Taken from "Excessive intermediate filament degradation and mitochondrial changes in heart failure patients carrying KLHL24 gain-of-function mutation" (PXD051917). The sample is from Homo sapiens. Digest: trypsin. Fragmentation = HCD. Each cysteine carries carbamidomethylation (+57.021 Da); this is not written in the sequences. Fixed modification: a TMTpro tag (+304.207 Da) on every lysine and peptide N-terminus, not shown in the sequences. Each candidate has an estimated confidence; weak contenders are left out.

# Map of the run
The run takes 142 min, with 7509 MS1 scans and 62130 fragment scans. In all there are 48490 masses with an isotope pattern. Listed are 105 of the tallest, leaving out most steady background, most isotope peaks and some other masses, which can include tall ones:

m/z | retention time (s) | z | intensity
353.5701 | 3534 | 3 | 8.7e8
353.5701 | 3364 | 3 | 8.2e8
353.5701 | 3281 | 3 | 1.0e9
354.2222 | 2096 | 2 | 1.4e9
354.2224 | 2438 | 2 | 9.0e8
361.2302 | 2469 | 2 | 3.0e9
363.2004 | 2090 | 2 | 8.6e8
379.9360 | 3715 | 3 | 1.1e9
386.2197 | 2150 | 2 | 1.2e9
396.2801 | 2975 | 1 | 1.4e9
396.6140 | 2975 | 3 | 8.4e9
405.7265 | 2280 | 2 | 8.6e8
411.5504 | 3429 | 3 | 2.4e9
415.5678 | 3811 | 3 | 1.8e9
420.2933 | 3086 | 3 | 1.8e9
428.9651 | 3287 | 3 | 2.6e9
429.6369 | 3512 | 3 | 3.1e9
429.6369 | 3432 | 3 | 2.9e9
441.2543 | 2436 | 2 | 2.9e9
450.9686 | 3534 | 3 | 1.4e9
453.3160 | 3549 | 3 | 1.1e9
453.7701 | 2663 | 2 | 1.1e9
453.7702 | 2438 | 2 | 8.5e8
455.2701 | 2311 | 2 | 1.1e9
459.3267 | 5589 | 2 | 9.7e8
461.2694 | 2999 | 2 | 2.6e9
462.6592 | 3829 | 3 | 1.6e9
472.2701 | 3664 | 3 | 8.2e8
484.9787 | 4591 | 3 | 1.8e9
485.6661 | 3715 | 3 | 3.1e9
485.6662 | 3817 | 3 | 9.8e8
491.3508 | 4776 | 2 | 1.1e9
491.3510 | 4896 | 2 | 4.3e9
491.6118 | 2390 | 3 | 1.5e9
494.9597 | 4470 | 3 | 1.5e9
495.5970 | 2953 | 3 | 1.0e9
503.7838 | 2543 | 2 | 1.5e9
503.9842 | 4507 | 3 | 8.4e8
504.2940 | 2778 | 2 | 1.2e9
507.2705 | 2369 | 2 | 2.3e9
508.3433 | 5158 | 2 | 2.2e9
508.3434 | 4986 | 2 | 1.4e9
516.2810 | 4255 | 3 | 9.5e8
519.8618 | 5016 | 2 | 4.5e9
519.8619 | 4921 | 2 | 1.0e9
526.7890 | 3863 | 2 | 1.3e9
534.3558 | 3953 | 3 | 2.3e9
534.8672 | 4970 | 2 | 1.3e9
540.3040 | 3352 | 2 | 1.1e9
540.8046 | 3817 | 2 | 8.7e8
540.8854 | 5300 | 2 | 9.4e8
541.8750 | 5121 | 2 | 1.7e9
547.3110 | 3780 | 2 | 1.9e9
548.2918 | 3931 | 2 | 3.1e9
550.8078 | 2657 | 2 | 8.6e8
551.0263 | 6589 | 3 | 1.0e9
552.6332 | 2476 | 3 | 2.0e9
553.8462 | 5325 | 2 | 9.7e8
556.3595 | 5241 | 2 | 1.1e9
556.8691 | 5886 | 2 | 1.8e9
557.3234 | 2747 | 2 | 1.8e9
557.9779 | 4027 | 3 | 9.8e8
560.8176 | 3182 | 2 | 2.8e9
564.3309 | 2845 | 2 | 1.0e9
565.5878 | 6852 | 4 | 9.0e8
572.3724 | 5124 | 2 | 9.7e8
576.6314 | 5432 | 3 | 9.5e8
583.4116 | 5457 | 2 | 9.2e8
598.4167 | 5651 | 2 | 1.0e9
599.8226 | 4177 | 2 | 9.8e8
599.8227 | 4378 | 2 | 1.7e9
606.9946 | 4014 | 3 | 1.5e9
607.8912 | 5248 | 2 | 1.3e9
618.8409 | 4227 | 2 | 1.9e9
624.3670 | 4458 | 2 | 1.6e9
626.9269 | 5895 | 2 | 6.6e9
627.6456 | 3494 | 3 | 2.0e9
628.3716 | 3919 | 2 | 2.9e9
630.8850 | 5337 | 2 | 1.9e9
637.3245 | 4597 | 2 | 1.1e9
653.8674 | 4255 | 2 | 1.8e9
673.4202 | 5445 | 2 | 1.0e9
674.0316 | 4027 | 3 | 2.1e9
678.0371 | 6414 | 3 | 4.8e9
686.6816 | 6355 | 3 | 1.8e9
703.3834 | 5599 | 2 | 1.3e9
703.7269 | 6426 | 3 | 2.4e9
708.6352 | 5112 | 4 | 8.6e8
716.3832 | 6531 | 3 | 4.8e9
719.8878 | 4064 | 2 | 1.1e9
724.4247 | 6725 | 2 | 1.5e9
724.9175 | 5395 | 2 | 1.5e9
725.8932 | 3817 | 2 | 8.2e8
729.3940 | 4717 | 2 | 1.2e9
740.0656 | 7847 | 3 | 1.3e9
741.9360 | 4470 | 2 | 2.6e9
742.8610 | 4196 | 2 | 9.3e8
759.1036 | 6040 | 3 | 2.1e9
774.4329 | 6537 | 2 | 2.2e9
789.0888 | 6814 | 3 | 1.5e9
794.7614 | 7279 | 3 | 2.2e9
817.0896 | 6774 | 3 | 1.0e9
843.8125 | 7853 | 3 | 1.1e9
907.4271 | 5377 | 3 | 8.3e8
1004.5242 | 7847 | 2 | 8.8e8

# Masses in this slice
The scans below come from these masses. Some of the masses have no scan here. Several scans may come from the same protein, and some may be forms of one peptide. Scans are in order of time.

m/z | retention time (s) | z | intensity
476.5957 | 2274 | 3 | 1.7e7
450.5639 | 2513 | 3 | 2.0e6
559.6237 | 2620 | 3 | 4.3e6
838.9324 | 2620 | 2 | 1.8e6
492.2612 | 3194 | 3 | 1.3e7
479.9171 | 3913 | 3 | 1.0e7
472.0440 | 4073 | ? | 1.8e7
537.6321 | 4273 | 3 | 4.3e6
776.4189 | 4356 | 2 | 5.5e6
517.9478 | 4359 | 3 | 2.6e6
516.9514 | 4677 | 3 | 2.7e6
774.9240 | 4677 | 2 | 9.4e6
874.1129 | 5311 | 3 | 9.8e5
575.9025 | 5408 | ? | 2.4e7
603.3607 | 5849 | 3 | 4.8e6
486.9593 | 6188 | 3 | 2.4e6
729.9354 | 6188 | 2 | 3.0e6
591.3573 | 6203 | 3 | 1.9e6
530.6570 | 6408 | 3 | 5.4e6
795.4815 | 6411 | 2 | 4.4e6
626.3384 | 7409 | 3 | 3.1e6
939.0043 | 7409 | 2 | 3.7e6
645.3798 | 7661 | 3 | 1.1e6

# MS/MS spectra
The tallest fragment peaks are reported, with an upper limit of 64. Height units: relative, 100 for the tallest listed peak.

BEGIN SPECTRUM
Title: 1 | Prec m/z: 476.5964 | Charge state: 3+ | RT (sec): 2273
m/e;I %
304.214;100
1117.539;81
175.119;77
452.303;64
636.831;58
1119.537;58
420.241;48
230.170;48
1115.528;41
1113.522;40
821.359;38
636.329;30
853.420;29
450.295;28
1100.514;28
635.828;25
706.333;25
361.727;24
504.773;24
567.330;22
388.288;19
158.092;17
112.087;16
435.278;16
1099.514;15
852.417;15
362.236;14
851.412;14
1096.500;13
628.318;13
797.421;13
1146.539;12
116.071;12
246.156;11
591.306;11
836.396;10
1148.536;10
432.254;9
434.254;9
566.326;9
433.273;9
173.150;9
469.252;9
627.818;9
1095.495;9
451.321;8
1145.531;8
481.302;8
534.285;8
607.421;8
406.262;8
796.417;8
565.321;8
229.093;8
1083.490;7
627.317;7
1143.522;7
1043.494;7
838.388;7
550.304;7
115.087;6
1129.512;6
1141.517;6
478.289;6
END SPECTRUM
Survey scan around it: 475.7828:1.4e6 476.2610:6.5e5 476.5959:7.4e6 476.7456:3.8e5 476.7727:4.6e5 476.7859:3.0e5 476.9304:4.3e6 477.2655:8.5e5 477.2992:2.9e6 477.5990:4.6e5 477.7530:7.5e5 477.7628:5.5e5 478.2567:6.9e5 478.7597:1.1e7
Best candidate: DNGDDKR
Conf.: high
Other candidates: none
Fragment annotation: {"y1": 175.119, "y2": 607.421, "y2++": 304.214, "y3++": 361.727, "y6++": 504.773, "b1": 420.241, "b2": 534.285, "b3": 591.306, "b4": 706.333, "b5": 821.359, "y1-NH3": 158.092, "immonium R-NH3": 112.087}

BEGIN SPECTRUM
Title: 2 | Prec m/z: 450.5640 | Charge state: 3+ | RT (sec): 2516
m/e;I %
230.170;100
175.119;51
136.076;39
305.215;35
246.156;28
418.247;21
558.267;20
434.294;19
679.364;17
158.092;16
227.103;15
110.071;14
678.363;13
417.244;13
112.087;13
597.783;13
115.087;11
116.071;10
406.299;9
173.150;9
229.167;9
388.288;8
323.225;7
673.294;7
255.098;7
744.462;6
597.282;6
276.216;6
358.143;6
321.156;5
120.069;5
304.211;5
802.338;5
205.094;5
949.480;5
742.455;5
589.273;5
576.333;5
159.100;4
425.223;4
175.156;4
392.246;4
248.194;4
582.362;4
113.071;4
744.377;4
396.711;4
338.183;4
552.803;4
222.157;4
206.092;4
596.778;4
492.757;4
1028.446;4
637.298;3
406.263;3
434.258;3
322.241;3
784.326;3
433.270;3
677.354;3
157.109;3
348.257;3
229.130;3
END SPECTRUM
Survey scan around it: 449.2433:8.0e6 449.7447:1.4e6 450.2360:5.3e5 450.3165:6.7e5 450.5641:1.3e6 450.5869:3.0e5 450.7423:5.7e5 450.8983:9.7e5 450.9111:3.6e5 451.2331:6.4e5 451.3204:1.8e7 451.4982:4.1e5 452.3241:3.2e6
Best candidate: SREDGYYR
Conf.: high
Other candidates: none
Fragment annotation: {"y1": 175.119, "y2": 338.183, "y4": 558.267, "y5": 673.294, "y6": 802.338, "b1": 392.246, "b4++": 396.711, "b5++": 425.223, "y1-H2O": 157.109, "y1-NH3": 158.092, "y2-NH3": 321.156, "y6-H2O": 784.326, "immonium R-NH3": 112.087, "immonium Y": 136.076, "whole tag": 305.215}

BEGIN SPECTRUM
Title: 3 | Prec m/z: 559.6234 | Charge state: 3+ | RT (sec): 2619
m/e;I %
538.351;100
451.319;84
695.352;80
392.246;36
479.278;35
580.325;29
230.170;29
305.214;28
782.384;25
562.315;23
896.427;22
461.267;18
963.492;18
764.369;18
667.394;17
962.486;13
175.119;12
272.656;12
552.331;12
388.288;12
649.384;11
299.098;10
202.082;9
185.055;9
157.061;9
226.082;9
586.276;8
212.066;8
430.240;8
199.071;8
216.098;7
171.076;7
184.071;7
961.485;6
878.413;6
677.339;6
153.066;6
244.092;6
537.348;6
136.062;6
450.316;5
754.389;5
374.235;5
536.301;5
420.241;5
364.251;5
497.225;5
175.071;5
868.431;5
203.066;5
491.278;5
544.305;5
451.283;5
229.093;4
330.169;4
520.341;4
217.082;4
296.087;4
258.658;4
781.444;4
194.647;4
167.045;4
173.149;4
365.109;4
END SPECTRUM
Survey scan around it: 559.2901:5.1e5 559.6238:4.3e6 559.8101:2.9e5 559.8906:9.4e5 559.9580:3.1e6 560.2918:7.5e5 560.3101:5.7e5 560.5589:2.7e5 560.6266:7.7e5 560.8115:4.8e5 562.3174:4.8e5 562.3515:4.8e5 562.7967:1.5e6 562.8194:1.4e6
Best candidate: SSTDSNNESK
Conf.: high
Other candidates: none
Fragment annotation: {"y1": 451.319, "y2": 538.351, "y3": 667.394, "b1": 392.246, "b2": 479.278, "b3": 580.325, "b4": 695.352, "b5": 782.384, "b6": 896.427, "y2-H2O": 520.341, "y3-H2O": 649.384, "b2-H2O": 461.267, "b3-H2O": 562.315, "b4-H2O": 677.339, "b5-H2O": 764.369, "b6-H2O": 878.413, "a1": 364.251, "a2": 451.283, "a3": 552.331, "a5": 754.389, "a6": 868.431, "internal DS-CO": 175.071, "internal SN-H2O": 184.071, "internal DS-H2O": 185.055, "internal TD-H2O": 199.071, "internal SN": 202.082, "internal DS": 203.066, "internal NE-CO": 216.098, "internal TD": 217.082, "internal NE-H2O": 226.082, "internal NN": 229.093, "internal NE": 244.092, "whole tag": 305.214}

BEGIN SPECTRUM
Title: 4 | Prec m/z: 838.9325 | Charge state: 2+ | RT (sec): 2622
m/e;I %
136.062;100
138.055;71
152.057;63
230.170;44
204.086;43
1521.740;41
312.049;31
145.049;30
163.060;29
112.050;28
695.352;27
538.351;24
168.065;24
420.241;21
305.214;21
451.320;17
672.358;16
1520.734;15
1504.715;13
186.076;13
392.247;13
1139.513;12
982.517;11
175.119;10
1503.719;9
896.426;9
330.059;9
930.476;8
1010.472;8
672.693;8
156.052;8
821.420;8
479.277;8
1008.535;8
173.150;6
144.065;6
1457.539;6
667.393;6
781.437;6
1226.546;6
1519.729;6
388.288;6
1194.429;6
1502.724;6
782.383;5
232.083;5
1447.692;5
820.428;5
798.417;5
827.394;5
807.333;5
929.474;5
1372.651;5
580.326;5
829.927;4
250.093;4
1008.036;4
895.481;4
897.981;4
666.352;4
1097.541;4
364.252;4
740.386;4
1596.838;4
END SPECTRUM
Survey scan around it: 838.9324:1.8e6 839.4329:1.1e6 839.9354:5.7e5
The same neutral mass as scan 3, at another charge and at about the same time. The peaks in common include that scan's b2, b3, b4, b5, b6, y1, y2 and y3.
Best candidate: SSTDSNNESK
Conf.: high
Other candidates: none
Fragment annotation: {"y1": 451.320, "y2": 538.351, "y3": 667.393, "y4": 781.437, "y5": 895.481, "y6": 982.517, "y7": 1097.541, "b1": 392.247, "b2": 479.277, "b3": 580.326, "b4": 695.352, "b5": 782.383, "b6": 896.426, "b7": 1010.472, "b8": 1139.513, "b9": 1226.546, "a1": 364.252, "precursor-H2O++": 829.927, "whole tag": 305.214}

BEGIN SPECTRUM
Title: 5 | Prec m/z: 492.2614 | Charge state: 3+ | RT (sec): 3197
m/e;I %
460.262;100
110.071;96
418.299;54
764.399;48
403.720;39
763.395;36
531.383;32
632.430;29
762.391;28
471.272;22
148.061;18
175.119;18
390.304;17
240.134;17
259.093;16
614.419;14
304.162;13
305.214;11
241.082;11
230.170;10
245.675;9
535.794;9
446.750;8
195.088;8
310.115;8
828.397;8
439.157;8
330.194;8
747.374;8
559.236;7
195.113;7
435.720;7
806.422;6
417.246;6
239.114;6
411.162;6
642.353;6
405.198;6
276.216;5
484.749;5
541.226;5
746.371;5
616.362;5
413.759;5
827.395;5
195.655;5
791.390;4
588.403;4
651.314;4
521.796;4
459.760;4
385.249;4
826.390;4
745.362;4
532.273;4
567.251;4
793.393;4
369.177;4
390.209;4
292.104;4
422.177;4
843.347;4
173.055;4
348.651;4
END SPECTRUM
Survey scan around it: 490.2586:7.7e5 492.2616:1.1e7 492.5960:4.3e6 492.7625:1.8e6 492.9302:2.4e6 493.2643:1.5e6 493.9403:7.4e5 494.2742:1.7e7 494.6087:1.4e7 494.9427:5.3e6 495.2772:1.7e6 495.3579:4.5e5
Best candidate: unknown

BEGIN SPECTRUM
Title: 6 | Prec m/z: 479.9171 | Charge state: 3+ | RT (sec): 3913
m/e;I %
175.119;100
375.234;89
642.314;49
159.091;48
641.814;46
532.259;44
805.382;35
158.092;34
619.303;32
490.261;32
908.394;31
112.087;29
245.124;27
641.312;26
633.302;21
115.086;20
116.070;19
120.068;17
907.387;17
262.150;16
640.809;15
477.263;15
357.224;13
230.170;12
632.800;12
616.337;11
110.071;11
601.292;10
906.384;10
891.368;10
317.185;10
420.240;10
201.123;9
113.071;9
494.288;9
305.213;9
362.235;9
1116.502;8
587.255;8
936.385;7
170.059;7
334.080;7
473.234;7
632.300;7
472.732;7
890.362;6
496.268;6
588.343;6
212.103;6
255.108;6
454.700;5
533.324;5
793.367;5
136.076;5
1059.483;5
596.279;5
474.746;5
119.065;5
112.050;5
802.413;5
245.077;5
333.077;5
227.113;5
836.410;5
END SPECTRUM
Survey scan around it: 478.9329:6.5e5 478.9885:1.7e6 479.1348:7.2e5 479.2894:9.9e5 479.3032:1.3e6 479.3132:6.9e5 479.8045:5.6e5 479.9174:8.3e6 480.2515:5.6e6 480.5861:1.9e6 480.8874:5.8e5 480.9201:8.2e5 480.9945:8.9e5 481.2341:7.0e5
Best candidate: GDRWEDLSR
Conf.: high
Other candidates: none
Fragment annotation: {"y1": 175.119, "y2": 262.150, "y3": 375.234, "y4": 490.261, "y5": 619.303, "y6": 805.382, "b1": 362.235, "b2": 477.263, "b3++": 317.185, "b5++": 474.746, "b6++": 532.259, "y1-NH3": 158.092, "y2-NH3": 245.124, "y3-H2O": 357.224, "y4-NH3": 473.234, "y5-H2O": 601.292, "y7-NH3++": 472.732, "y8-NH3": 1059.483, "b3-NH3": 616.337, "b4-NH3": 802.413, "internal LS": 201.123, "internal ED": 245.077, "internal DRWE": 587.255, "immonium R-NH3": 112.087, "immonium W": 159.091, "whole tag": 305.213}

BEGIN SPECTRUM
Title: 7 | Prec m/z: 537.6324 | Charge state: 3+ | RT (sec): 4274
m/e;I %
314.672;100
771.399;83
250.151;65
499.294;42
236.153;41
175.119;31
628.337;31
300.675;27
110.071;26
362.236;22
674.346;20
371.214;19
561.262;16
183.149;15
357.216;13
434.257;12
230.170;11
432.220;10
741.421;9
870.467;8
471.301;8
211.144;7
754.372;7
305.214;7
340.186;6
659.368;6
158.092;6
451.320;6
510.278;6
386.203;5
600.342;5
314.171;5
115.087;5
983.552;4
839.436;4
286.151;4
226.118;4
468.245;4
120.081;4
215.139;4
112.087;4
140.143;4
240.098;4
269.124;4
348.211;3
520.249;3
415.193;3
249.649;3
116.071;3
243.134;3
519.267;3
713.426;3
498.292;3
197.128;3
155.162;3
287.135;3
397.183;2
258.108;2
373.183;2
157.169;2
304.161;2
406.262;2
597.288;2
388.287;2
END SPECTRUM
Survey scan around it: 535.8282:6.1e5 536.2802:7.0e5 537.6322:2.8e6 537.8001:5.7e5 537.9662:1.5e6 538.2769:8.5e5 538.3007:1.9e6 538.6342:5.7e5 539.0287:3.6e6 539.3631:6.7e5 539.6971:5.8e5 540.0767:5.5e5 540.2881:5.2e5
Best candidate: GHELVPLEQER
Conf.: high
Other candidates: none
Fragment annotation: {"y1": 175.119, "y2": 304.161, "y3": 432.220, "y4": 561.262, "y5": 674.346, "y6": 771.399, "y6++": 386.203, "y7": 870.467, "y8": 983.552, "b1": 362.236, "b2": 499.294, "b2++": 250.151, "b3": 628.337, "b3++": 314.672, "b4": 741.421, "b4++": 371.214, "y1-NH3": 158.092, "y2-H2O": 286.151, "y2-NH3": 287.135, "y3-NH3": 415.193, "y6-NH3": 754.372, "a2": 471.301, "a3": 600.342, "a4": 713.426, "internal PL-CO": 183.149, "internal VP": 197.128, "internal PL": 211.144, "internal EL-CO": 215.139, "internal EQ-H2O": 240.098, "internal EL": 243.134, "internal EQ": 258.108, "internal PLE": 340.186, "internal PLEQ": 468.245, "internal PLEQE": 597.288, "immonium H": 110.071, "immonium R-NH3": 112.087, "whole tag": 305.214}

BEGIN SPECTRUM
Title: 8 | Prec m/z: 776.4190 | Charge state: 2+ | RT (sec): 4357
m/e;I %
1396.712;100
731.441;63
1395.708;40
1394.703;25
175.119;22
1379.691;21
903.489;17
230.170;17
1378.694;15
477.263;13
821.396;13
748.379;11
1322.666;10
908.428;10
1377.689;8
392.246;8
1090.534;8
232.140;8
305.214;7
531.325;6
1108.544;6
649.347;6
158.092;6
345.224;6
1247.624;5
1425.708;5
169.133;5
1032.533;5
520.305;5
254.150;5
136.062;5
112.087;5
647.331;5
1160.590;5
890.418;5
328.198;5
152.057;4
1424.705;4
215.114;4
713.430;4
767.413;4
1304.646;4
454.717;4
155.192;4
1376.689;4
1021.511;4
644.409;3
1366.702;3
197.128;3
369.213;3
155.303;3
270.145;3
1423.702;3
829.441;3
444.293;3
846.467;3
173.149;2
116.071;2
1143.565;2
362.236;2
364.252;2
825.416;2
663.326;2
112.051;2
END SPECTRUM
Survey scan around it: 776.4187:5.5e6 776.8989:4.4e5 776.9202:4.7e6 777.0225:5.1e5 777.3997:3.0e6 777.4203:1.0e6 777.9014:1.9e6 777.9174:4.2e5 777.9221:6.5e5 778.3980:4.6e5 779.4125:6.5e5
Best candidate: SQEGDSISVIGR
Conf.: high
Other candidates: none
Fragment annotation: {"y1": 175.119, "y2": 232.140, "y3": 345.224, "y4": 444.293, "y5": 531.325, "y6": 644.409, "y7": 731.441, "y8": 846.467, "y9": 903.489, "y10": 1032.533, "y11": 1160.590, "b1": 392.246, "b2": 520.305, "b3": 649.347, "b5": 821.396, "b6": 908.428, "b7": 1021.511, "b8": 1108.544, "y1-NH3": 158.092, "y2-NH3": 215.114, "y3-NH3": 328.198, "y7-H2O": 713.430, "y8-NH3": 829.441, "y11-NH3": 1143.565, "b6-H2O": 890.418, "b8-H2O": 1090.534, "a1": 364.252, "precursor-H2O++": 767.413, "immonium R-NH3": 112.087, "whole tag": 305.214}

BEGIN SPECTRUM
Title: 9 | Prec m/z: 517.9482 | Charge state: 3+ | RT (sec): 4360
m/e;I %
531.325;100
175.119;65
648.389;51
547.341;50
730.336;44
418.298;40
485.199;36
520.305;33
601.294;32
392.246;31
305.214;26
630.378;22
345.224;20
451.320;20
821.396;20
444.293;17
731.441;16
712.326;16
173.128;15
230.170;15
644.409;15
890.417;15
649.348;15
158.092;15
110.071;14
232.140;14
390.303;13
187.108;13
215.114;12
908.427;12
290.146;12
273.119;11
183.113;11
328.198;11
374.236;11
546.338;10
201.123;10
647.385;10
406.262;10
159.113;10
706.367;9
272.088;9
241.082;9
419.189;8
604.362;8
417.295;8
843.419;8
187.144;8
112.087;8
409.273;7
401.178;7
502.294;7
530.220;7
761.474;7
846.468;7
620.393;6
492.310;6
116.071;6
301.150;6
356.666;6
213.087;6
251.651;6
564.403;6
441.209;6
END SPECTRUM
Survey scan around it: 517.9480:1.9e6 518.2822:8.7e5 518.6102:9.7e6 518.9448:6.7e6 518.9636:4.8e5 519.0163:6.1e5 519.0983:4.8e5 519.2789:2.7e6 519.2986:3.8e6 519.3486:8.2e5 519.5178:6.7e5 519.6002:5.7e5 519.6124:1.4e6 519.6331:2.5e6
The same neutral mass as scan 8, in a different charge state and at about the same time. Recurring here: scan 8's y1, y2, y3, y4, y5, y6, y7 and y8.
Best candidate: SQEGDSISVIGR
Conf.: high
Other candidates: none
Fragment annotation: {"y1": 175.119, "y2": 232.140, "y3": 345.224, "y4": 444.293, "y5": 531.325, "y6": 644.409, "y7": 731.441, "y8": 846.468, "b1": 392.246, "b2": 520.305, "b3": 649.348, "b4": 706.367, "b5": 821.396, "b6": 908.427, "y1-NH3": 158.092, "y2-NH3": 215.114, "y3-NH3": 328.198, "b2-H2O": 502.294, "b6-H2O": 890.417, "a2": 492.310, "internal SV-CO": 159.113, "internal SI-CO": 173.128, "internal SI-H2O": 183.113, "internal SV": 187.108, "internal SI": 201.123, "immonium R-NH3": 112.087, "whole tag": 305.214}

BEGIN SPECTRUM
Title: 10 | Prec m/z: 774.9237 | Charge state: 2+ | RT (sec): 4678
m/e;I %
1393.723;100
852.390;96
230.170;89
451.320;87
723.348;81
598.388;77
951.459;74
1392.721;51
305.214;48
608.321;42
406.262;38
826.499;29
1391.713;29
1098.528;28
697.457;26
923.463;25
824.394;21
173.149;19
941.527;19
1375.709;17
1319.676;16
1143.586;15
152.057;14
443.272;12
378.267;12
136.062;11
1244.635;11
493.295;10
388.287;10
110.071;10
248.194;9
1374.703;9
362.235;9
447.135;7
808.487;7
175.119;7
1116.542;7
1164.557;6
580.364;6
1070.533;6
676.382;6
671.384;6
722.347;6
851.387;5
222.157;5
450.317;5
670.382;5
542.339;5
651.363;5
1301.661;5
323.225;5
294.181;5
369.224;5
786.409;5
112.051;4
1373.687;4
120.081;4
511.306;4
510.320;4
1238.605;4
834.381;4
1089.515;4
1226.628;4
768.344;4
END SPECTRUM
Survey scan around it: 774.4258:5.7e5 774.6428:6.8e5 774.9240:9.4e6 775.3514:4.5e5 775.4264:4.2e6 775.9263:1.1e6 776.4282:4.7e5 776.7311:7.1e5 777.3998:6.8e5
Best candidate: TSDDEVFK
Conf.: high
Other candidates: none
Fragment annotation: {"y1": 451.320, "y2": 598.388, "y3": 697.457, "y4": 826.499, "y5": 941.527, "y7": 1143.586, "b1": 406.262, "b2": 493.295, "b3": 608.321, "b4": 723.348, "b5": 852.390, "b6": 951.459, "b7": 1098.528, "y4-H2O": 808.487, "b5-H2O": 834.381, "a1": 378.267, "a5": 824.394, "a6": 923.463, "a7": 1070.533, "internal SDDE": 447.135, "immonium F": 120.081, "whole tag": 305.214}

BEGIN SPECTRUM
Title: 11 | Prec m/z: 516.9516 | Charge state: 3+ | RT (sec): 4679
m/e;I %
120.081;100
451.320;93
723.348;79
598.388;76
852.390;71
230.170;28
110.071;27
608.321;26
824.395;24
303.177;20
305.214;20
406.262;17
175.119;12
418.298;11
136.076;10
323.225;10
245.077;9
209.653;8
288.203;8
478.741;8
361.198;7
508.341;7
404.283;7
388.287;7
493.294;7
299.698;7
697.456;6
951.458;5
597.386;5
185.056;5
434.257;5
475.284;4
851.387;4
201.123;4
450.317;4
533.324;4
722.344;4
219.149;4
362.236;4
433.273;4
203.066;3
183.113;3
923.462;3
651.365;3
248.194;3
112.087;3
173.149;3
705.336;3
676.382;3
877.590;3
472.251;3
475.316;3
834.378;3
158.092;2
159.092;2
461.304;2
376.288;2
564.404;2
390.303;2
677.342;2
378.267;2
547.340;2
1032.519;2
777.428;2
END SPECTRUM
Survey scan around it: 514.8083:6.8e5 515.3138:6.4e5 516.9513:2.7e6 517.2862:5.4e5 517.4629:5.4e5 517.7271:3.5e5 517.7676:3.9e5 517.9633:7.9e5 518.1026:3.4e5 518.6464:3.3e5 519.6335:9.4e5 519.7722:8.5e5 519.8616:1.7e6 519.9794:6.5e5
The same neutral mass as scan 10, at another charge and at about the same time. The peaks in common include that scan's b2, b3, b4, b5, b6, y1, y2 and y3.
Best candidate: TSDDEVFK
Conf.: high
Other candidates: none
Fragment annotation: {"y1": 451.320, "y2": 598.388, "y2++": 299.698, "y3": 697.456, "b1": 406.262, "b2": 493.294, "b3": 608.321, "b4": 723.348, "b5": 852.390, "b6": 951.458, "b2-H2O": 475.284, "b4-H2O": 705.336, "b5-H2O": 834.378, "a1": 378.267, "a5": 824.395, "a6": 923.462, "internal SD-H2O": 185.056, "internal SD": 203.066, "internal DE": 245.077, "immonium F": 120.081, "whole tag": 305.214}

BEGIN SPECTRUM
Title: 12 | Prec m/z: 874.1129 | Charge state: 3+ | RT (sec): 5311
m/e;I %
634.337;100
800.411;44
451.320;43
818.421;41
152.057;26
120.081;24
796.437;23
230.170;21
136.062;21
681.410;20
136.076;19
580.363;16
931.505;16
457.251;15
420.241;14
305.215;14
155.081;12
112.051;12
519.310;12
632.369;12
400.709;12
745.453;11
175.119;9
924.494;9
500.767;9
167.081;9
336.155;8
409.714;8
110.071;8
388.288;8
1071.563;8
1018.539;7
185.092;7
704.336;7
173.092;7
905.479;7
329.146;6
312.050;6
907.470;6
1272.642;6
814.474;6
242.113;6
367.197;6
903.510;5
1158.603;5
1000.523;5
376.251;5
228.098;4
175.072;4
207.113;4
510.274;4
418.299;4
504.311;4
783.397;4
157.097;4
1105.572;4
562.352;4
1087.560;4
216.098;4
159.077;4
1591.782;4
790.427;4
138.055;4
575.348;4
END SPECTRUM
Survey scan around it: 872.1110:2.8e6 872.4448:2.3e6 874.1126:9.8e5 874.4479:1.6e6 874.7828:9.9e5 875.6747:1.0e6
Best candidate: DVDPSLSSATAGGSFQDTEK
Conf.: high
Other candidates: none
Fragment annotation: {"y1": 451.320, "y2": 580.363, "y3": 681.410, "y4": 796.437, "y5": 924.494, "y6": 1071.563, "y7": 1158.603, "y9": 1272.642, "b1": 420.241, "b2": 519.310, "b3": 634.337, "b5": 818.421, "b6": 931.505, "b7": 1018.539, "b8": 1105.572, "y2-H2O": 562.352, "y5-NH3": 907.470, "b5-H2O": 800.411, "b7-H2O": 1000.523, "b8-H2O": 1087.560, "a5": 790.427, "a6": 903.510, "internal AT-H2O": 155.081, "internal PS-CO": 157.097, "internal SA": 159.077, "internal PS-H2O": 167.081, "internal AT": 173.092, "internal SS": 175.072, "internal PS": 185.092, "immonium F": 120.081, "whole tag": 305.215}

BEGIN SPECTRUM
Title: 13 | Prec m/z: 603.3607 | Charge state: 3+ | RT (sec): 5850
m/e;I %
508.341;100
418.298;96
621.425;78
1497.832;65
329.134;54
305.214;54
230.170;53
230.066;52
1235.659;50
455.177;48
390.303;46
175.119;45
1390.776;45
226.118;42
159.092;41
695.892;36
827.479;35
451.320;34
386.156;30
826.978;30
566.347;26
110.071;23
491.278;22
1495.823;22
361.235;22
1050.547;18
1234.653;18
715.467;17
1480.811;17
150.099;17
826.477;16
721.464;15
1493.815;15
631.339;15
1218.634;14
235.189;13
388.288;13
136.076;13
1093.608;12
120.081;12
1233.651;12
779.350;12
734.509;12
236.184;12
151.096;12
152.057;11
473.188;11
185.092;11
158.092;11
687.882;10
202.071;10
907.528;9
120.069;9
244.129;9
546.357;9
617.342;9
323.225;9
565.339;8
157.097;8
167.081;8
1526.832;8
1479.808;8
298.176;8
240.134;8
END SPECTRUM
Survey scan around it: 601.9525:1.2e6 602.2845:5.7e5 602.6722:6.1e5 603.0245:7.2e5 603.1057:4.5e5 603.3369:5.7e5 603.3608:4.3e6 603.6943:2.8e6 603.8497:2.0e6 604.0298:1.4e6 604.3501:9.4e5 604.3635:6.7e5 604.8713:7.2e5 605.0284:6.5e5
Best candidate: LPSLWADNKR
Conf.: high
Other candidates: none
Fragment annotation: {"y1": 175.119, "y3": 721.464, "y3++": 361.235, "y5": 907.528, "y6": 1093.608, "y9": 1390.776, "y9++": 695.892, "b1": 418.298, "b4": 715.467, "y1-NH3": 158.092, "a1": 390.303, "internal PSL": 298.176, "immonium W": 159.092, "whole tag": 305.214}

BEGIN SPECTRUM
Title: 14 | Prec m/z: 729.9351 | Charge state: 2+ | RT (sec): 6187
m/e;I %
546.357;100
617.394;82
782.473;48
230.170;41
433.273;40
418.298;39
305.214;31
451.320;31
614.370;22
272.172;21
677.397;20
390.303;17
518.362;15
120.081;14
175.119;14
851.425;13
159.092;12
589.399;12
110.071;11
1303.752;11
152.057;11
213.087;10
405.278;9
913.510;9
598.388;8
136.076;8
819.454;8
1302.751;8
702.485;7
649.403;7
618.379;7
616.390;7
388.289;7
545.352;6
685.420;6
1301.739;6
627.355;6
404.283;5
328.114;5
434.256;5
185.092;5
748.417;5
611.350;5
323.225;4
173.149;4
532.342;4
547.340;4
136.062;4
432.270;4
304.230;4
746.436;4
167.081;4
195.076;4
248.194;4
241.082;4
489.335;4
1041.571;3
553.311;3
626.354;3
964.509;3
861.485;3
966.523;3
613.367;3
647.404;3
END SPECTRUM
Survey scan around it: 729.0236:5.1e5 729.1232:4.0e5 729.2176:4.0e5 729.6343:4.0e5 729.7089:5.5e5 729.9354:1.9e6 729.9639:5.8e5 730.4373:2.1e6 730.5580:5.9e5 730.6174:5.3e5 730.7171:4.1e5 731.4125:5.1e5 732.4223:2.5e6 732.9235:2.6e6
Best candidate: LQMPSFK
Conf.: high
Other candidates: none
Fragment annotation: {"y1": 451.320, "y2": 598.388, "y3": 685.420, "y4": 782.473, "y5": 913.510, "y6": 1041.571, "b1": 418.298, "b2": 546.357, "b3": 677.397, "b5": 861.485, "a1": 390.303, "a2": 518.362, "a3": 649.403, "immonium F": 120.081, "whole tag": 305.214}

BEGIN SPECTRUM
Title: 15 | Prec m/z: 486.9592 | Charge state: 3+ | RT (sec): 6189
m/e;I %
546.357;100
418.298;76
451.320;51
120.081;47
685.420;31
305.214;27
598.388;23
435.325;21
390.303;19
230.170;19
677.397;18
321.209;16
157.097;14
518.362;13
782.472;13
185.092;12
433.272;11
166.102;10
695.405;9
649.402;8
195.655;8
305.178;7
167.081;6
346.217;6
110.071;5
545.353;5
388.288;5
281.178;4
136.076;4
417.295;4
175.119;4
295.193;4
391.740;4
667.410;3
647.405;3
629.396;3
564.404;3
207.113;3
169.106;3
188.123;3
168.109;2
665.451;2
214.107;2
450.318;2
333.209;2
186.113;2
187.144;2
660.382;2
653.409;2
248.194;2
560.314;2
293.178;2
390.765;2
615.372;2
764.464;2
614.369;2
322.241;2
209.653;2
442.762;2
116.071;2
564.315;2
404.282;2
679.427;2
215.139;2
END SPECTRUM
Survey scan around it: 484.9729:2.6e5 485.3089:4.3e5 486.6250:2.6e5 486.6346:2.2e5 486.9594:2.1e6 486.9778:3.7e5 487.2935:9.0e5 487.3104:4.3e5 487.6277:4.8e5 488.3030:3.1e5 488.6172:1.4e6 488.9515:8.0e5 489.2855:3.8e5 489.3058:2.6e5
The same neutral mass as scan 14, at another charge and at about the same time. Shared peaks include that scan's b1, b2, b3, y1, y2, y3 and y4.
Best candidate: LQMPSFK
Conf.: high
Other candidates: none
Fragment annotation: {"y1": 451.320, "y2": 598.388, "y3": 685.420, "y4": 782.472, "y4++": 391.740, "y5+++": 305.178, "b1": 418.298, "b2": 546.357, "b3": 677.397, "y3-H2O": 667.410, "y4-H2O": 764.464, "a1": 390.303, "a2": 518.362, "a3": 649.402, "internal PS-CO": 157.097, "internal PS-H2O": 167.081, "internal PS": 185.092, "immonium F": 120.081, "whole tag": 305.214}

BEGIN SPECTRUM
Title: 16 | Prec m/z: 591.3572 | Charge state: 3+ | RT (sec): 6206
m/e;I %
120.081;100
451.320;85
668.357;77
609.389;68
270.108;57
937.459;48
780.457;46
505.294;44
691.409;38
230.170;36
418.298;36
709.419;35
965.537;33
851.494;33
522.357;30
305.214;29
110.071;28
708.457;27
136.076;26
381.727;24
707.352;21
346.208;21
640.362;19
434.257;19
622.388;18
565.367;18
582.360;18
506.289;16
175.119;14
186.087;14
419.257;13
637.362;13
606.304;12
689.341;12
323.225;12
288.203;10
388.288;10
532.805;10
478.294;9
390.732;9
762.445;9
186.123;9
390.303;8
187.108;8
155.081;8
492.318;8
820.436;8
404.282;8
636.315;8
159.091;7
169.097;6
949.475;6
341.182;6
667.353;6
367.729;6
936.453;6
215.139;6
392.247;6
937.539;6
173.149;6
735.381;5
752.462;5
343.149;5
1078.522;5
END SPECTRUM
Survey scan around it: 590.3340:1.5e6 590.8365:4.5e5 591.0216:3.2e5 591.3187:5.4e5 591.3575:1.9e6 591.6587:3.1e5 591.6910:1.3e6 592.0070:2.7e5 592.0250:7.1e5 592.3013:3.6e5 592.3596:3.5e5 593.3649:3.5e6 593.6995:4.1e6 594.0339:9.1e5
Best candidate: LFGSAANVVSAK
Conf.: high
Other candidates: none
Fragment annotation: {"y1": 451.320, "y2": 522.357, "y3": 609.389, "y4": 708.457, "b1": 418.298, "b2": 565.367, "b3": 622.388, "b4": 709.419, "b5": 780.457, "b6": 851.494, "b7": 965.537, "b4-H2O": 691.409, "b5-H2O": 762.445, "a1": 390.303, "a5": 752.462, "a7": 937.539, "internal VS-H2O": 169.097, "internal AN": 186.087, "internal VS": 187.108, "immonium F": 120.081, "whole tag": 305.214}
Apparently also in the isolation window: DGETLEELMK (3+, m/z 591.66): y2 582.360, b3 606.304, b4 707.352, b5 820.436, b6 949.475, b7 1078.522

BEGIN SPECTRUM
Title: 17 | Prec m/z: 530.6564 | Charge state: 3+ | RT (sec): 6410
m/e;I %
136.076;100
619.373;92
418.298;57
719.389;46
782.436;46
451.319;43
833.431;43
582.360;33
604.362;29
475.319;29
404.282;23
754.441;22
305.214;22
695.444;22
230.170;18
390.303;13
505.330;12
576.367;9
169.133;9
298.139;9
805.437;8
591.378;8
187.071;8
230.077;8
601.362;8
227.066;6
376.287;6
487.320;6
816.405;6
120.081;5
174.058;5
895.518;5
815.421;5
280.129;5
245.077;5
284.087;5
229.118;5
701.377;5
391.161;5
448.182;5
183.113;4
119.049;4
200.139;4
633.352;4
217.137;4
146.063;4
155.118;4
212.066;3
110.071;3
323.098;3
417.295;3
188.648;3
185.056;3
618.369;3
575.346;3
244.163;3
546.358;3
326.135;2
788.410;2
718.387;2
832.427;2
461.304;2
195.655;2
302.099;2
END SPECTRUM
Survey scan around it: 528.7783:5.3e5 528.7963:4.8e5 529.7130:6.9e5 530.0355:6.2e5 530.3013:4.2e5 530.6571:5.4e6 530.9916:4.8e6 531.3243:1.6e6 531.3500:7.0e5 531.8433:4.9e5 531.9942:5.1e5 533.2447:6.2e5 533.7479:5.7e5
Best candidate: VTNYILMK
Conf.: high
Other candidates: none
Fragment annotation: {"y1": 451.319, "y2": 582.360, "y3": 695.444, "b1": 404.282, "b2": 505.330, "b3": 619.373, "b4": 782.436, "b5": 895.518, "b2-H2O": 487.320, "b3-H2O": 601.362, "a1": 376.287, "a3": 591.378, "a4": 754.441, "immonium Y": 136.076, "whole tag": 305.214}

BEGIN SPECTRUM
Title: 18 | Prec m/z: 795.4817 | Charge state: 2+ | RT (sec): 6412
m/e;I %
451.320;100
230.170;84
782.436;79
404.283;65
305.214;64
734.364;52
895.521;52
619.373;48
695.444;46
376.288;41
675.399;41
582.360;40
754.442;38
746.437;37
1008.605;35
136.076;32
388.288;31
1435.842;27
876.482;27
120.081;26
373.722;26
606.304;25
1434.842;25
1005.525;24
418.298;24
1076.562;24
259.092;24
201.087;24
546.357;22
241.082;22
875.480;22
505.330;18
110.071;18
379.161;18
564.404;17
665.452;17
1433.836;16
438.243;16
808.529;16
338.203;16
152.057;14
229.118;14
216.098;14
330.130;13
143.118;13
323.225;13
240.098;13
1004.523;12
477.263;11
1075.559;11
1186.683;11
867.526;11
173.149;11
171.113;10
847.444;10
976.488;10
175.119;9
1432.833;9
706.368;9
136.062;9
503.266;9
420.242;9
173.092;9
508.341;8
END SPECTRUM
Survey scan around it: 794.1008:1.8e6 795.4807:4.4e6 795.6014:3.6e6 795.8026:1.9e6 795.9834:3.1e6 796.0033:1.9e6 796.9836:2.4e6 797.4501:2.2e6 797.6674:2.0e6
The same neutral mass as scan 17, in a different charge state and at about the same time. Recurring here: that scan's b1, b2, b3, b4, b5, y1, y2 and y3.
Best candidate: VTNYILMK
Conf.: high
Other candidates: none
Fragment annotation: {"y1": 451.320, "y2": 582.360, "y3": 695.444, "y4": 808.529, "y7": 1186.683, "b1": 404.283, "b2": 505.330, "b3": 619.373, "b4": 782.436, "b5": 895.521, "b6": 1008.605, "a1": 376.288, "a4": 754.442, "a5": 867.526, "internal TNY": 379.161, "immonium Y": 136.076, "whole tag": 305.214}

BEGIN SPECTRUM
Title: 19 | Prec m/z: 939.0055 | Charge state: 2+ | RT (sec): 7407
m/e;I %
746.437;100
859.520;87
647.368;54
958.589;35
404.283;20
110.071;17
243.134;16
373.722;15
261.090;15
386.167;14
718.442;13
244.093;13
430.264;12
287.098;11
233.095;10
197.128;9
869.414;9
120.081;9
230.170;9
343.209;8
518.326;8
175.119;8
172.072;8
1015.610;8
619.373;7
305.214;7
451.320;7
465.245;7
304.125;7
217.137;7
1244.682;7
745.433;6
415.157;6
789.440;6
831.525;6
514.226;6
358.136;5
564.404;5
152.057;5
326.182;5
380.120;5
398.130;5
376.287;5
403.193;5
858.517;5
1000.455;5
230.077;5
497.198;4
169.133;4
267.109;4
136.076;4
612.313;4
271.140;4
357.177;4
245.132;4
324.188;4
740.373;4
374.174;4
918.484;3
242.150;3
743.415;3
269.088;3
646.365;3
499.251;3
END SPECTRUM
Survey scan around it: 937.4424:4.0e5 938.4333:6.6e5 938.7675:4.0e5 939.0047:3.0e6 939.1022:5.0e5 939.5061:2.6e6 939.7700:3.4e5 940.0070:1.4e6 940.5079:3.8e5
Best candidate: VNEVIVGNDQLMEI
Conf.: high
Other candidates: none
Fragment annotation: {"b1": 404.283, "b2": 518.326, "b3": 647.368, "b4": 746.437, "b5": 859.520, "b6": 958.589, "b7": 1015.610, "b9": 1244.682, "y2-H2O": 243.134, "y3-H2O": 374.174, "a1": 376.287, "a3": 619.373, "a4": 718.442, "a5": 831.525, "internal GN": 172.072, "internal LM-CO": 217.137, "internal ND": 230.077, "internal ME-CO": 233.095, "internal QL": 242.150, "internal NE": 244.093, "internal LM": 245.132, "internal ME": 261.090, "internal VGN": 271.140, "internal GND": 287.098, "internal DQL": 357.177, "internal NDQ": 358.136, "internal VGND": 386.167, "internal GNDQ": 415.157, "whole tag": 305.214}
Apparently also in the isolation window: CFQEMLEEEEEHEWFIPAR (3+, m/z 938.43): y1 175.119, y3 343.209, b2 612.313, b3 740.373, y6 789.440, b4 869.414, y7 918.484, b5 1000.455

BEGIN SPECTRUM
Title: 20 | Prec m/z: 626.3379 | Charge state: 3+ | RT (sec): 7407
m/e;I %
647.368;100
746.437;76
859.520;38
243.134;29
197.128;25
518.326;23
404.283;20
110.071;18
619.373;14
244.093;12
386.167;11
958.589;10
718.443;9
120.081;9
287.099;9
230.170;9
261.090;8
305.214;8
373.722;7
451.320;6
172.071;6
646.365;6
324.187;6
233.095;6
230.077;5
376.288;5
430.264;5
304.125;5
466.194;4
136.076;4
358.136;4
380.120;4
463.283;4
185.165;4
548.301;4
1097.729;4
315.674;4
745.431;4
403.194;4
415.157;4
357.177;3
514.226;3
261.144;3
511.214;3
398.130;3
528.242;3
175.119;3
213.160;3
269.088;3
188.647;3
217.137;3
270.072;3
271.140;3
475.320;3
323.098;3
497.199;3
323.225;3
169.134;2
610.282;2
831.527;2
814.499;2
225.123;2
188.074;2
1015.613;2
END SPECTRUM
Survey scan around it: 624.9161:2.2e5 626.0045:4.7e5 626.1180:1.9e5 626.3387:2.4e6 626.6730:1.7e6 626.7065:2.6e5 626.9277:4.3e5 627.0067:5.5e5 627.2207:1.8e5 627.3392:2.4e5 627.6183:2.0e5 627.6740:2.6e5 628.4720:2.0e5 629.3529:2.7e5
Same neutral mass as scan 19, at another charge and at about the same time. Shared peaks include scan 19's b1, b2, b3, b4, b5, b6 and b7.
Best candidate: VNEVIVGNDQLMEI
Conf.: high
Other candidates: none
Fragment annotation: {"y2": 261.144, "b1": 404.283, "b2": 518.326, "b3": 647.368, "b4": 746.437, "b5": 859.520, "b6": 958.589, "b7": 1015.613, "y2-H2O": 243.134, "a1": 376.288, "a3": 619.373, "a4": 718.443, "a5": 831.527, "internal GN": 172.071, "internal VI-CO": 185.165, "internal VI": 213.160, "internal ND": 230.077, "internal ME-CO": 233.095, "internal NE": 244.093, "internal ME": 261.090, "internal VGN": 271.140, "internal GND": 287.099, "internal DQL": 357.177, "internal NDQ": 358.136, "internal VGND": 386.167, "internal GNDQ": 415.157, "whole tag": 305.214}

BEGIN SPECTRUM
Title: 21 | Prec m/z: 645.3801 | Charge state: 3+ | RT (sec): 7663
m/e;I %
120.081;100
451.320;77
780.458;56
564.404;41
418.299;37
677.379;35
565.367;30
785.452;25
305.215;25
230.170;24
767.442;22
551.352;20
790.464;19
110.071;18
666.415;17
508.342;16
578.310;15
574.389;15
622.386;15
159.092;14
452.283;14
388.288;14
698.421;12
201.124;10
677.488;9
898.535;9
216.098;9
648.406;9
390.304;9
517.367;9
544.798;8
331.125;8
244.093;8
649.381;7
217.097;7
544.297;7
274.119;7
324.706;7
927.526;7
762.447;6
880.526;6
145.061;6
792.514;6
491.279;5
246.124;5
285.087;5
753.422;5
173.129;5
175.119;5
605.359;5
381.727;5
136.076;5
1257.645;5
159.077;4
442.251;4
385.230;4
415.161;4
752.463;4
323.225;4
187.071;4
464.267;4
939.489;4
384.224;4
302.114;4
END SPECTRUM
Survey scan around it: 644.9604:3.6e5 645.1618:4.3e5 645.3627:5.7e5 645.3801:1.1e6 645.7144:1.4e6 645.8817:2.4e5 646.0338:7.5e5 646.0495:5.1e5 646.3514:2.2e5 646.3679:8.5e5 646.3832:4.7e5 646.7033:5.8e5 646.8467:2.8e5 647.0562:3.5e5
Best candidate: LFTNFSGADLLK
Conf.: high
Other candidates: none
Fragment annotation: {"y1": 451.320, "y2": 564.404, "y3": 677.488, "y4": 792.514, "b1": 418.299, "b2": 565.367, "b3": 666.415, "b4": 780.458, "b5": 927.526, "b9": 1257.645, "b3-H2O": 648.406, "b4-H2O": 762.447, "a1": 390.304, "a4": 752.463, "internal SG": 145.061, "internal AD-CO": 159.077, "internal AD": 187.071, "internal TN": 216.098, "internal GAD": 244.093, "internal SGAD": 331.125, "immonium F": 120.081, "whole tag": 305.215}

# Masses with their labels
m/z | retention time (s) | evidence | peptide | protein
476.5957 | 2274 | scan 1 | DNGDDKR | RBM20
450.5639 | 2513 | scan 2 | SREDGYYR | RBM20
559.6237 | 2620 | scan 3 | SSTDSNNESK | CPD
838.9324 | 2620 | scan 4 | SSTDSNNESK | CPD
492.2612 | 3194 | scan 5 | unknown | -
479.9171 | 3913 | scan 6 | GDRWEDLSR | EIF2B3
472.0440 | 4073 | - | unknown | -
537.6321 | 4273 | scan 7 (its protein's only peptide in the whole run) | GHELVPLEQER | TRIM47 (rests on one peptide)
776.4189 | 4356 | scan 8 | SQEGDSISVIGR | CPD
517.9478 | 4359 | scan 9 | SQEGDSISVIGR | CPD
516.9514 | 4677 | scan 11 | TSDDEVFK | CPD
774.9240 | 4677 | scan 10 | TSDDEVFK | CPD
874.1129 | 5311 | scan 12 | DVDPSLSSATAGGSFQDTEK | AHNAK2
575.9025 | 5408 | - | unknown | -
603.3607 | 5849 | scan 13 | LPSLWADNKR | CPD
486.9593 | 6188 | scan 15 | LQMPSFK | AHNAK2
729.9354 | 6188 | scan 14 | LQMPSFK | AHNAK2
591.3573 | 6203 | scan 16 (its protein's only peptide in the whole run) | LFGSAANVVSAK | ZBED1 (rests on one peptide)
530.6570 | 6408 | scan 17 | VTNYILMK | RBM20
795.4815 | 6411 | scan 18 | VTNYILMK | RBM20
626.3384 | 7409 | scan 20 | VNEVIVGNDQLMEI | EIF2B3
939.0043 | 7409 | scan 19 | VNEVIVGNDQLMEI | EIF2B3
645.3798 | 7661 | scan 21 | LFTNFSGADLLK | TFCP2

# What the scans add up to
- Scans 1, 2, 17 and 18: 3 peptides of RNA-binding protein 20 (RBM20, Q5T481). These scans cover residues 545-552, 695-701 and 754-761 of its 1227 residues.
- Scans 3, 4, 8, 9, 10, 11 and 13: 4 peptides of Carboxypeptidase D (CPD, O75976). These scans cover residues 282-289, 614-625, 873-882 and 1193-1202 of its 1380 residues.
- Scans 6, 19 and 20: 2 peptides of Translation initiation factor eIF2B subunit gamma (EIF2B3, Q9NR50). These scans cover residues 287-295 and 439-452 of its 452 residues.
- Scans 12, 14 and 15: 2 peptides of Protein AHNAK2 (AHNAK2, Q8IVF2). These scans cover residues 1414-1420 and 5044-5063 of its 5795 residues.